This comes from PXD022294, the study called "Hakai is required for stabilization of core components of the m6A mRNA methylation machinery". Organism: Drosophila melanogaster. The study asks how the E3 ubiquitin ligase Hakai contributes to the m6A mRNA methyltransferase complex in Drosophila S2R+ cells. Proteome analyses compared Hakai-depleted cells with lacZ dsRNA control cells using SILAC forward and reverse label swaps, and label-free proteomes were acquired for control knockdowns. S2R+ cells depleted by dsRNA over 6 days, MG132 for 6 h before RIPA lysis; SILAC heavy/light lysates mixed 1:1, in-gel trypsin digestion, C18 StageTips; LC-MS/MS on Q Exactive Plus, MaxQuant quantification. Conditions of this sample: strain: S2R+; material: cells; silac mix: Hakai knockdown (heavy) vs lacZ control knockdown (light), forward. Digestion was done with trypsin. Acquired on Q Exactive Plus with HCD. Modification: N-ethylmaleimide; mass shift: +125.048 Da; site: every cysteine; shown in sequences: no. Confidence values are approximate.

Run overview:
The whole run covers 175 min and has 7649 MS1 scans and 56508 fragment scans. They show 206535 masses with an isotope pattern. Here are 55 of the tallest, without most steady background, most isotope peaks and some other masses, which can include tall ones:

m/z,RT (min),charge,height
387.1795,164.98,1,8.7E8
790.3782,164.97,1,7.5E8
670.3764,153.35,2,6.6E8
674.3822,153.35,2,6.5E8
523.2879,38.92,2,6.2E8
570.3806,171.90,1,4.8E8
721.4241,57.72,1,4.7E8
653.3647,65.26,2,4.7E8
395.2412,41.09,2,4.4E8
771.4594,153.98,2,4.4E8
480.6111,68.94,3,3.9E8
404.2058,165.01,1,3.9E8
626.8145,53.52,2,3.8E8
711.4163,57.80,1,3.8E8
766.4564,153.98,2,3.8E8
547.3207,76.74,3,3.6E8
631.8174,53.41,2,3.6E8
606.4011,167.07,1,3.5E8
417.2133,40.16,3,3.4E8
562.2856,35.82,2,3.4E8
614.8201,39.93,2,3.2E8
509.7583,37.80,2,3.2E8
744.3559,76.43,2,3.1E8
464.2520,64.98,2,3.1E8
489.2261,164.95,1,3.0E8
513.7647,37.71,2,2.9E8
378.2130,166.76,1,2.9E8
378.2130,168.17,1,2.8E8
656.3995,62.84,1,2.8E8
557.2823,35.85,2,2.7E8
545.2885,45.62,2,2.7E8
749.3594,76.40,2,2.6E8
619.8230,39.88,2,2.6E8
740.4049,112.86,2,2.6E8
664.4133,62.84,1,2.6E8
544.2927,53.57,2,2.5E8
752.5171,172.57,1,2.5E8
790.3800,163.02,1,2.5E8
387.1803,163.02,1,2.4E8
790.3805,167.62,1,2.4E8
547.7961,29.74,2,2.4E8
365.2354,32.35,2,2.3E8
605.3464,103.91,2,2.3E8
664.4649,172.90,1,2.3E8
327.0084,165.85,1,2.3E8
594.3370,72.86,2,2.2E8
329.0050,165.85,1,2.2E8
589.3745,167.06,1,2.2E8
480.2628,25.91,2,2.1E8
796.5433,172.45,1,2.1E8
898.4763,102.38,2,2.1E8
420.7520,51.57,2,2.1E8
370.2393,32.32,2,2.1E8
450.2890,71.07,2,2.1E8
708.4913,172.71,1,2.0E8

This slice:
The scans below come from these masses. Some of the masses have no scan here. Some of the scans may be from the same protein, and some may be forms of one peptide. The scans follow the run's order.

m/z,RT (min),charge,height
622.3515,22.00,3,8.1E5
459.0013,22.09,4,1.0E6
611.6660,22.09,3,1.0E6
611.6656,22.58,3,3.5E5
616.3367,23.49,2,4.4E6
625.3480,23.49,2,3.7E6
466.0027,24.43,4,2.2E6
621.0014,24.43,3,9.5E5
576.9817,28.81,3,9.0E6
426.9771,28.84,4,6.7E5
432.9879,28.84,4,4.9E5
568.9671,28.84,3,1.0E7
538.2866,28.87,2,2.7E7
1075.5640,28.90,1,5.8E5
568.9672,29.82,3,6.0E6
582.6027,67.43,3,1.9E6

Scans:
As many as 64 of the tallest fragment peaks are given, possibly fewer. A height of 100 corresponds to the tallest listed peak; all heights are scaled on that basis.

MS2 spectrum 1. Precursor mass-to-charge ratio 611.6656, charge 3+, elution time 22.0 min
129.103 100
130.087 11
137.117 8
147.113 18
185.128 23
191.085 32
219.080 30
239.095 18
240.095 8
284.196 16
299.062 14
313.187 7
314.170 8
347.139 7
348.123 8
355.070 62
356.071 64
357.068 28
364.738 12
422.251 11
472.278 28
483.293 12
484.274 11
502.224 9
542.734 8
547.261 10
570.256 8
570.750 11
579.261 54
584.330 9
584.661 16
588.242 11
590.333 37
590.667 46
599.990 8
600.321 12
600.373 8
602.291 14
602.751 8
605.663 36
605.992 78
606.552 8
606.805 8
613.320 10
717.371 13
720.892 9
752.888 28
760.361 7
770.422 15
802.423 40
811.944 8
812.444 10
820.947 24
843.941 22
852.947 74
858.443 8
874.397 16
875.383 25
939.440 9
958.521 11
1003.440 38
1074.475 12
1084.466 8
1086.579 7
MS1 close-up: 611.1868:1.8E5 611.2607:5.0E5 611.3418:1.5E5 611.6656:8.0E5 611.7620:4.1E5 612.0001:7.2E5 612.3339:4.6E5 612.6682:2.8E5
Fragment matches:
  147.113 y1
  472.278 y4
  600.373 y5
  364.738 y6²⁺
  422.251 y7²⁺
  958.521 y8
  1086.579 y9
  717.371 y12²⁺
  752.888 y13²⁺
  802.423 y14²⁺
  852.947 y15²⁺
  843.941 b15²⁺
  129.103 y1-H2O
  130.087 y1-NH3
  720.892 y13-CH4SO²⁺
  820.947 y15-CH4SO²⁺
  858.443 b8-NH3
  770.422 b14-H2O²⁺
  590.333 parent-CH4SO³⁺
  605.663 parent-H2O³⁺
  605.992 parent-NH3³⁺
  590.667 parent-CH4SO³⁺ M+1
Top candidate: KTVASM(+15.99)IQDDKKPVEK, 0.99
Source protein: Signal recognition particle receptor subunit alpha homolog (SrpRalpha, Q9U5L1)

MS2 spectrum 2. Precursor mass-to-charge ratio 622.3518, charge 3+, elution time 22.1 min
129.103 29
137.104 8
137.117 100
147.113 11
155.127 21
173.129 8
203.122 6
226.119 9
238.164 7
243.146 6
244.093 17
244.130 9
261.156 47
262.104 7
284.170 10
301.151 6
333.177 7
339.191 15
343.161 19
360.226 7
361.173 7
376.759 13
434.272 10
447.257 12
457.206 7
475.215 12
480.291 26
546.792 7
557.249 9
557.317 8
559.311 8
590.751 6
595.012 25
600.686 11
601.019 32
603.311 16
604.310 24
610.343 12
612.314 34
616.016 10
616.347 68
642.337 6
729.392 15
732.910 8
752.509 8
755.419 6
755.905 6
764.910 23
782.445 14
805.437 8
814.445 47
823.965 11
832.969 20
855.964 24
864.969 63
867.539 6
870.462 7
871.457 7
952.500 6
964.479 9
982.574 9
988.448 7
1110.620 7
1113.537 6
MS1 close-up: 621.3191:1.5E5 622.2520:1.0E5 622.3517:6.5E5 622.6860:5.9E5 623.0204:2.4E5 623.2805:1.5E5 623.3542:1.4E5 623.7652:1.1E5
Fragment matches:
  155.127 y1
  284.170 y2
  480.291 y4
  752.509 y6
  376.759 y6²⁺
  867.539 y7
  434.272 y7²⁺
  982.574 y8
  1110.620 y9
  729.392 y12²⁺
  764.910 y13²⁺
  814.445 y14²⁺
  864.969 y15²⁺
  238.164 b2
  642.337 b6
  755.419 b7
  1113.537 b10
  855.964 b15²⁺
  137.117 y1-H2O
  732.910 y13-CH4SO²⁺
  755.905 y13-H2O²⁺
  782.445 y14-CH4SO²⁺
  805.437 y14-H2O²⁺
  832.969 y15-CH4SO²⁺
  601.019 parent-CH4SO³⁺
  616.347 parent-H2O³⁺
Top candidate: K(+8.01)TVASM(+15.99)IQDDK(+8.01)K(+8.01)PVEK(+8.01), 0.99
Source protein: Signal recognition particle receptor subunit alpha homolog (SrpRalpha, Q9U5L1)

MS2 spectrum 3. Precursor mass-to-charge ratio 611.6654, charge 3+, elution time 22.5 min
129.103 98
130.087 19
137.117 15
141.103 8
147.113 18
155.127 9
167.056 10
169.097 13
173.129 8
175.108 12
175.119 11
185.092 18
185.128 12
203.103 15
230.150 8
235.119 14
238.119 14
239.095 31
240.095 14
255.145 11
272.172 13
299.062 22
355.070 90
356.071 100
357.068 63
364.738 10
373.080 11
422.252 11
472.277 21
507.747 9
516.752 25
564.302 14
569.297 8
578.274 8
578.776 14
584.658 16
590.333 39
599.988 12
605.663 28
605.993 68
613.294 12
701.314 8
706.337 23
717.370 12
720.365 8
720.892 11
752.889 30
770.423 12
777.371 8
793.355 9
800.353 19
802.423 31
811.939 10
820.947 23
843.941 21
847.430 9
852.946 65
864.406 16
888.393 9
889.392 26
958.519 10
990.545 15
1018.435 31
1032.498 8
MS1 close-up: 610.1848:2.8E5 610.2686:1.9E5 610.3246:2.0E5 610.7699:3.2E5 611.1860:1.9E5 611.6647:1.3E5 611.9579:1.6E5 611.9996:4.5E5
The same precursor as scan 1 and at about the same time. The peaks in common include that scan's y4, y6²⁺, y7²⁺, y8, y12²⁺, y13²⁺, y14²⁺ and y15²⁺.
Fragment matches:
  147.113 y1
  472.277 y4
  364.738 y6²⁺
  422.252 y7²⁺
  958.519 y8
  717.370 y12²⁺
  752.889 y13²⁺
  802.423 y14²⁺
  852.946 y15²⁺
  230.150 b2
  843.941 b15²⁺
  129.103 y1-H2O
  130.087 y1-NH3
  720.892 y13-CH4SO²⁺
  770.423 y14-CH4SO²⁺
  820.947 y15-CH4SO²⁺
  590.333 parent-CH4SO³⁺
  605.663 parent-H2O³⁺
  605.993 parent-NH3³⁺
Top candidate: KTVASM(+15.99)IQDDKKPVEK, 0.99
Source protein: Signal recognition particle receptor subunit alpha homolog (SrpRalpha, Q9U5L1)

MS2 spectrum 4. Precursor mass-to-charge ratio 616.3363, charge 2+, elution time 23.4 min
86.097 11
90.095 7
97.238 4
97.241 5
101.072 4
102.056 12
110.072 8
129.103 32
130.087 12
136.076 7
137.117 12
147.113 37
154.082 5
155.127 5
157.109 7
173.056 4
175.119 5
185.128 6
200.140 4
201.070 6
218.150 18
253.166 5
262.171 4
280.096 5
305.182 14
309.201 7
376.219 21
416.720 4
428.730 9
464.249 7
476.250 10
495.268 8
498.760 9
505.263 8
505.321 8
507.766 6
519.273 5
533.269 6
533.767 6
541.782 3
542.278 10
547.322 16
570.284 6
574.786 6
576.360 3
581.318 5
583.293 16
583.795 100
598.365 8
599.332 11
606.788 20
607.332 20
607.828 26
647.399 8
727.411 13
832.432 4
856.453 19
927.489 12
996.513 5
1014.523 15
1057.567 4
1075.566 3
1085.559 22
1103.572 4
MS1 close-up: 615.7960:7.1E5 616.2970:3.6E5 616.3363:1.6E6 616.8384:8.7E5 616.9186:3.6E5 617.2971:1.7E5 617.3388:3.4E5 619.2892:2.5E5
Fragment matches:
  147.113 y1
  218.150 y2
  305.182 y3
  376.219 y4
  505.263 y5
  1075.566 y11
  598.365 b6
  727.411 b7
  856.453 b8
  428.730 b8²⁺
  927.489 b9
  464.249 b9²⁺
  1014.523 b10
  507.766 b10²⁺
  1085.559 b11
  129.103 y1-H2O
  130.087 y1-NH3
  200.140 y2-H2O
  996.513 b10-H2O
  498.760 b10-H2O²⁺
  1057.567 a11
  607.332 parent-H2O²⁺
  607.828 parent-NH3²⁺
  86.097 immonium L/I
  102.056 immonium E
Top candidate: RVLSAAEEASAK, 0.99
Source protein: Signal recognition particle receptor subunit alpha homolog (SrpRalpha, Q9U5L1)

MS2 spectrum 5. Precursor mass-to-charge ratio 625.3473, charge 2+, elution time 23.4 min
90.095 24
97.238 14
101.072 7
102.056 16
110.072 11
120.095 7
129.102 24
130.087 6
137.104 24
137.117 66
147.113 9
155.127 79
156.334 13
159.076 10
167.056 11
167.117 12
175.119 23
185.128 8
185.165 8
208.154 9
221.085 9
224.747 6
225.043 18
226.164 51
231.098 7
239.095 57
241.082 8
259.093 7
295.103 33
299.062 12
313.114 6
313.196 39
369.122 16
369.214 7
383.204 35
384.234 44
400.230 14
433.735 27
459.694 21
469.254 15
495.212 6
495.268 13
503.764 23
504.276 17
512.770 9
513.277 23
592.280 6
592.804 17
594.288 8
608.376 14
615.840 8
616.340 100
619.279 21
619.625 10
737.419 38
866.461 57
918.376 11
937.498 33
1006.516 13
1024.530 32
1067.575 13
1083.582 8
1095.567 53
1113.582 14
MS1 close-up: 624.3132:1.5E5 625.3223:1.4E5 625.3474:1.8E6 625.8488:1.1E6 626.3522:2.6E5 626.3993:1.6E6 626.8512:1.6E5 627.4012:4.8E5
Fragment matches:
  155.127 y1
  226.164 y2
  313.196 y3
  384.234 y4
  513.277 y5
  1083.582 y11
  608.376 b6
  737.419 b7
  369.214 b7²⁺
  866.461 b8
  433.735 b8²⁺
  937.498 b9
  469.254 b9²⁺
  1024.530 b10
  512.770 b10²⁺
  1095.567 b11
  137.117 y1-H2O
  208.154 y2-H2O
  495.268 y5-H2O
  1006.516 b10-H2O
  503.764 b10-H2O²⁺
  1067.575 a11
  616.340 parent-H2O²⁺
  159.076 internal SA
  231.098 internal EE-CO
  241.082 internal EE-H2O
  259.093 internal EE
  102.056 immonium E
Top candidate: R(+10.01)VLSAAEEASAK(+8.01), 0.99
Source protein: Signal recognition particle receptor subunit alpha homolog (SrpRalpha, Q9U5L1)

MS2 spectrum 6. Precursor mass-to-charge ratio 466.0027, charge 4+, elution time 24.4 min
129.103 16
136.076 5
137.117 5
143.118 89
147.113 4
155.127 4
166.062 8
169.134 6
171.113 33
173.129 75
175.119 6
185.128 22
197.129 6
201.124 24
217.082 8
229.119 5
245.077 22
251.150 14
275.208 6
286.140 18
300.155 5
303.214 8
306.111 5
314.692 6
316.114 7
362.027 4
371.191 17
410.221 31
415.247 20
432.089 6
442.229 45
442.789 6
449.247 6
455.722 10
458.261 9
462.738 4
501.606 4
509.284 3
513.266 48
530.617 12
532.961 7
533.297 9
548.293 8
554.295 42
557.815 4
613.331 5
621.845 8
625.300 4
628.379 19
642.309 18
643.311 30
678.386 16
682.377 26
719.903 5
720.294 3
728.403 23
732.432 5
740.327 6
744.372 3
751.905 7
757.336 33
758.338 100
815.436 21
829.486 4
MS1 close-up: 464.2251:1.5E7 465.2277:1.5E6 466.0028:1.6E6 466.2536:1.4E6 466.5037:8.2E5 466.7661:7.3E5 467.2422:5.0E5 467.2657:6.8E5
Fragment matches:
  175.119 y1
  303.214 y2
  628.379 y5
  314.692 y5²⁺
  442.789 y7²⁺
  557.815 y9²⁺
  621.845 y10²⁺
  678.386 y11²⁺
  751.905 y12²⁺
  501.606 y12³⁺
  530.617 y13³⁺
  554.295 y14³⁺
  201.124 b2
  613.331 y10-NH3²⁺
  719.903 y12-CH4SO²⁺
  442.229 b5-CH4SO
  173.129 a2
  306.111 internal ASM(+15.99)
Top candidate: TVASM(+15.99)IQDDKKPVEKR, 0.99
Source protein: Signal recognition particle receptor subunit alpha homolog (SrpRalpha, Q9U5L1)

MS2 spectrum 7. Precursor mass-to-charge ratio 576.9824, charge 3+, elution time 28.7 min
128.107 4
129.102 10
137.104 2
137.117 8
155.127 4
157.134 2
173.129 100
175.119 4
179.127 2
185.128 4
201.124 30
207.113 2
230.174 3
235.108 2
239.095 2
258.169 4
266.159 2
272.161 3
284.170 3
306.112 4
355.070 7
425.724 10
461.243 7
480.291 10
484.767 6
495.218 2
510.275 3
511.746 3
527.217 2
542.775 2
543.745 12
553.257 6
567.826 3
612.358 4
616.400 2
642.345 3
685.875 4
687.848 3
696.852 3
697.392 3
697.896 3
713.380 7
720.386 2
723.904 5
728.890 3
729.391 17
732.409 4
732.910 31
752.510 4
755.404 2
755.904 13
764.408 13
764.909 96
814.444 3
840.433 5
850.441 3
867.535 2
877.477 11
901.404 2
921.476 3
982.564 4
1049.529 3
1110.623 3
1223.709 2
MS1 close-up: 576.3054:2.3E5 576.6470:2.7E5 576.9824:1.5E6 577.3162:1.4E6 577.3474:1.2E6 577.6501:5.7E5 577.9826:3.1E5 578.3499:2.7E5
Against scan 2, this peptide measures about 136.11 Da lighter. The peaks in common include that scan's y4, y6, y7, y8, y9, y12²⁺, y13²⁺ and y14²⁺.
Fragment matches:
  155.127 y1
  284.170 y2
  480.291 y4
  616.400 y5
  752.510 y6
  867.535 y7
  982.564 y8
  1110.623 y9
  1223.709 y10
  612.358 y10²⁺
  685.875 y11²⁺
  729.391 y12²⁺
  764.909 y13²⁺
  510.275 y13³⁺
  814.444 y14²⁺
  201.124 b2
  272.161 b3
  137.117 y1-H2O
  266.159 y2-H2O
  697.392 y12-CH4SO²⁺
  720.386 y12-H2O²⁺
  732.910 y13-CH4SO²⁺
  755.904 y13-H2O²⁺
  173.129 a2
  306.112 internal ASM(+15.99)
  697.896 y12-CH4SO²⁺ M+1
Top candidate: TVASM(+15.99)IQDDK(+8.01)K(+8.01)PVEK(+8.01), 0.99
Source protein: Signal recognition particle receptor subunit alpha homolog (SrpRalpha, Q9U5L1)

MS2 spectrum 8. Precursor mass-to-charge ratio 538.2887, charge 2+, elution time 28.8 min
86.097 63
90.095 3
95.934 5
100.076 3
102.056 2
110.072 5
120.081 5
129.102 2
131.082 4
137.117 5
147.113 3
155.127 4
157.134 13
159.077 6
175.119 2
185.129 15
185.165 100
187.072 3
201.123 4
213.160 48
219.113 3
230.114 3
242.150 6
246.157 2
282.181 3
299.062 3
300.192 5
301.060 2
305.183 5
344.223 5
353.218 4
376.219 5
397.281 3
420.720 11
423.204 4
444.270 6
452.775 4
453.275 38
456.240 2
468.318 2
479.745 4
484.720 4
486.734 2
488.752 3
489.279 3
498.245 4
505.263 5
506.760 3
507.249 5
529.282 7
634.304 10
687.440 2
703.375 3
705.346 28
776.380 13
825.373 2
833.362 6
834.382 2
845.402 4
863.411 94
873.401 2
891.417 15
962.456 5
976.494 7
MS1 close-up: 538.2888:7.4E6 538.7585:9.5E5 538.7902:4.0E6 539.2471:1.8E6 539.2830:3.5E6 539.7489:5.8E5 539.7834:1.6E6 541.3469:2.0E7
Relative to scan 4, this peptide measures about 156.10 Da lighter. Shared peaks include scan 4's y1, y3, y4 and y5.
Fragment matches:
  147.113 y1
  305.183 y3
  376.219 y4
  505.263 y5
  634.304 y6
  705.346 y7
  776.380 y8
  863.411 y9
  976.494 y10
  488.752 y10²⁺
  213.160 b2
  300.192 b3
  129.102 y1-H2O
  201.123 y2-NH3
  845.402 y9-H2O
  423.204 y9-H2O²⁺
  479.745 y10-H2O²⁺
  282.181 b3-H2O
  353.218 b4-H2O
  185.165 a2
  529.282 parent-H2O²⁺
  131.082 internal SA-CO
  159.077 internal SA
  230.114 internal SAA
  86.097 immonium L/I
  102.056 immonium E
Top candidate: VLSAAEEASAK, 0.99
Source protein: Signal recognition particle receptor subunit alpha homolog (SrpRalpha, Q9U5L1)

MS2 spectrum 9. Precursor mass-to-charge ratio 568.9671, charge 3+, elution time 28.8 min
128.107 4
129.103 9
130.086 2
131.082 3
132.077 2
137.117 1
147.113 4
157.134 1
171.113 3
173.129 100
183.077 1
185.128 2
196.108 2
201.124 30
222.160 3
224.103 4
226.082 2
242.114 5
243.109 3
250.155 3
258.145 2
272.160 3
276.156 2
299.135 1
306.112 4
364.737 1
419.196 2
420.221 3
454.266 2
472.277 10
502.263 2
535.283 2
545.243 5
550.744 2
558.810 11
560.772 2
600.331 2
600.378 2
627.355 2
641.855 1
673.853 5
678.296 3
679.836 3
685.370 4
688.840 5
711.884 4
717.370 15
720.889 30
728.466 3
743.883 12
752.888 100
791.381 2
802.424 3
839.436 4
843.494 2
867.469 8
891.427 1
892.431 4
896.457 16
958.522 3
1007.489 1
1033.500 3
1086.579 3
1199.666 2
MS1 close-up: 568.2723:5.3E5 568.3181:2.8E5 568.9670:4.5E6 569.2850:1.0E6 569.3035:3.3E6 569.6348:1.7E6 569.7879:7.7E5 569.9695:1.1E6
Compared with scan 7, the neutral mass is about 24.05 Da lighter. Recurring here: scan 7's b2 and b3. Shifted by that mass: scan 7's y6 to 728.466, y7 to 843.494, y8 to 958.522, y9 to 1086.579, y10 to 1199.666.
Fragment matches:
  147.113 y1
  276.156 y2
  472.277 y4
  600.378 y5
  728.466 y6
  364.737 y6²⁺
  843.494 y7
  958.522 y8
  1086.579 y9
  1199.666 y10
  600.331 y10²⁺
  673.853 y11²⁺
  717.370 y12²⁺
  752.888 y13²⁺
  502.263 y13³⁺
  802.424 y14²⁺
  201.124 b2
  272.160 b3
  129.103 y1-H2O
  130.086 y1-NH3
  258.145 y2-H2O
  454.266 y4-H2O
  535.283 y9-NH3²⁺
  641.855 y11-CH4SO²⁺
  685.370 y12-CH4SO²⁺
  720.889 y13-CH4SO²⁺
  743.883 y13-H2O²⁺
  173.129 a2
  171.113 internal VA
  306.112 internal ASM(+15.99)
  419.196 internal ASM(+15.99)I
Top candidate: TVASM(+15.99)IQDDKKPVEK, 0.99
Source protein: Signal recognition particle receptor subunit alpha homolog (SrpRalpha, Q9U5L1)

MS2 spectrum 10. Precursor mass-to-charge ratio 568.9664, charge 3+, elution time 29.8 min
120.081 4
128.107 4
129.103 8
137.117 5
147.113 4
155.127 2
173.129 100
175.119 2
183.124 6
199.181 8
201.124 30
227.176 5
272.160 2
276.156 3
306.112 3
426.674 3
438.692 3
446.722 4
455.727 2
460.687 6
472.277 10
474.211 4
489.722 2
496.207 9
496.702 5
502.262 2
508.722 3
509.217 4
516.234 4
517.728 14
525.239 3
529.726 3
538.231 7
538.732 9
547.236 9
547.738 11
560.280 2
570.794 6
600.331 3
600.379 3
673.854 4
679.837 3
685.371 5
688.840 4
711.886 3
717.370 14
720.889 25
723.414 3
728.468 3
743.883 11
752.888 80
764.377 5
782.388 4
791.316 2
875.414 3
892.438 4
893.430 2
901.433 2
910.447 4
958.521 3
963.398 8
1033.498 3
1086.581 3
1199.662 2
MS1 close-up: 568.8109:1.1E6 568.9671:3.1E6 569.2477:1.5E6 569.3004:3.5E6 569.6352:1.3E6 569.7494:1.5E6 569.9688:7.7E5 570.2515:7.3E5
The same precursor as scan 9. The peaks in common include scan 9's y8, y9, y10, y10²⁺, y11²⁺, y12²⁺, y13²⁺ and y13³⁺.
Fragment matches:
  147.113 y1
  276.156 y2
  472.277 y4
  728.468 y6
  958.521 y8
  1086.581 y9
  1199.662 y10
  600.331 y10²⁺
  673.854 y11²⁺
  717.370 y12²⁺
  752.888 y13²⁺
  502.262 y13³⁺
  201.124 b2
  272.160 b3
  129.103 y1-H2O
  685.371 y12-CH4SO²⁺
  720.889 y13-CH4SO²⁺
  743.883 y13-H2O²⁺
  173.129 a2
  306.112 internal ASM(+15.99)
Top candidate: TVASM(+15.99)IQDDKKPVEK, 0.99
Source protein: Signal recognition particle receptor subunit alpha homolog (SrpRalpha, Q9U5L1)

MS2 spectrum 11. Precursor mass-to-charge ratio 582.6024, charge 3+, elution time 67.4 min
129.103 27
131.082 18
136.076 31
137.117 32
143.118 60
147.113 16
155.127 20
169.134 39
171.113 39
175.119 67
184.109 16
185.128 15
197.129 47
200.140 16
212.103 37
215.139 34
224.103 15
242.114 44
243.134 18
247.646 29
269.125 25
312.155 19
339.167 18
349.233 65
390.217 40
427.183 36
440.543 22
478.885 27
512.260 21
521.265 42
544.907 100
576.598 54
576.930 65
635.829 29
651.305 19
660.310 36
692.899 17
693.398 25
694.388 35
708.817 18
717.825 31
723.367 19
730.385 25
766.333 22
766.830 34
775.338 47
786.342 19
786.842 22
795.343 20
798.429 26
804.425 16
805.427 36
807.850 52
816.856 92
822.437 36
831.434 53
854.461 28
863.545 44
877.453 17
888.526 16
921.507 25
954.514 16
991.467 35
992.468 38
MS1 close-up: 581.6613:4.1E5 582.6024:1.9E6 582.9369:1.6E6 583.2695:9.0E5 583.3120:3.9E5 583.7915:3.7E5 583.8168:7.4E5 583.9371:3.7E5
Fragment matches:
  175.119 y1
  247.646 y3²⁺
  390.217 y5²⁺
  521.265 y7²⁺
  660.310 y9²⁺
  717.825 y10²⁺
  478.885 y10³⁺
  775.338 y11²⁺
  197.129 b2
  312.155 b3
  427.183 b4
  786.342 b12²⁺
  512.260 y7-H2O²⁺
  651.305 y9-H2O²⁺
  708.817 y10-H2O²⁺
  766.333 y11-H2O²⁺
  766.830 y11-NH3²⁺
  795.343 y12-NH3²⁺
  169.134 a2
  576.598 parent-H2O³⁺
  576.930 parent-NH3³⁺
  136.076 immonium Y
  786.842 b12²⁺ M+1
Top candidate: (+26.02)-LGDDYDFDREYRR, 0.50; alternatively another sequence or form, 0.50
Source protein: Signal recognition particle receptor subunit alpha homolog (SrpRalpha, Q9U5L1), if the peptide is right

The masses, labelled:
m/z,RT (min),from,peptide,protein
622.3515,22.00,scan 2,K(+8.01)TVASM(+15.99)IQDDK(+8.01)K(+8.01)PVEK(+8.01),SrpRalpha
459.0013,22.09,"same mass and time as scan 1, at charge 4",KTVASM(+15.99)IQDDKKPVEK,SrpRalpha
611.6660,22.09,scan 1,KTVASM(+15.99)IQDDKKPVEK,SrpRalpha
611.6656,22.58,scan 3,KTVASM(+15.99)IQDDKKPVEK,SrpRalpha
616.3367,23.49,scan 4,RVLSAAEEASAK,SrpRalpha
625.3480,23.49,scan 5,R(+10.01)VLSAAEEASAK(+8.01),SrpRalpha
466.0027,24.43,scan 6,TVASM(+15.99)IQDDKKPVEKR,SrpRalpha
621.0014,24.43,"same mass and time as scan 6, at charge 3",TVASM(+15.99)IQDDKKPVEKR,SrpRalpha
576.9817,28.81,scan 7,TVASM(+15.99)IQDDK(+8.01)K(+8.01)PVEK(+8.01),SrpRalpha
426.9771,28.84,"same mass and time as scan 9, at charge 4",TVASM(+15.99)IQDDKKPVEK,SrpRalpha
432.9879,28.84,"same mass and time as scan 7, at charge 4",TVASM(+15.99)IQDDK(+8.01)K(+8.01)PVEK(+8.01),SrpRalpha
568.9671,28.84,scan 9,TVASM(+15.99)IQDDKKPVEK,SrpRalpha
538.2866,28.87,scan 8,VLSAAEEASAK,SrpRalpha
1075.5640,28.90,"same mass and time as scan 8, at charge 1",VLSAAEEASAK,SrpRalpha
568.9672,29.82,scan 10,TVASM(+15.99)IQDDKKPVEK,SrpRalpha
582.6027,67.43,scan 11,(+26.02)-LGDDYDFDREYRR (uncertain),"SrpRalpha, if the peptide is right"

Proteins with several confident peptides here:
- Scans 1, 2, 3, 4, 5, 6, 7, 8, 9 and 10: 5 peptides of Signal recognition particle receptor subunit alpha homolog (SrpRalpha, Q9U5L1). These scans cover residues 112-123 and 142-158 of its 614 residues. Scan 11 may belong here too.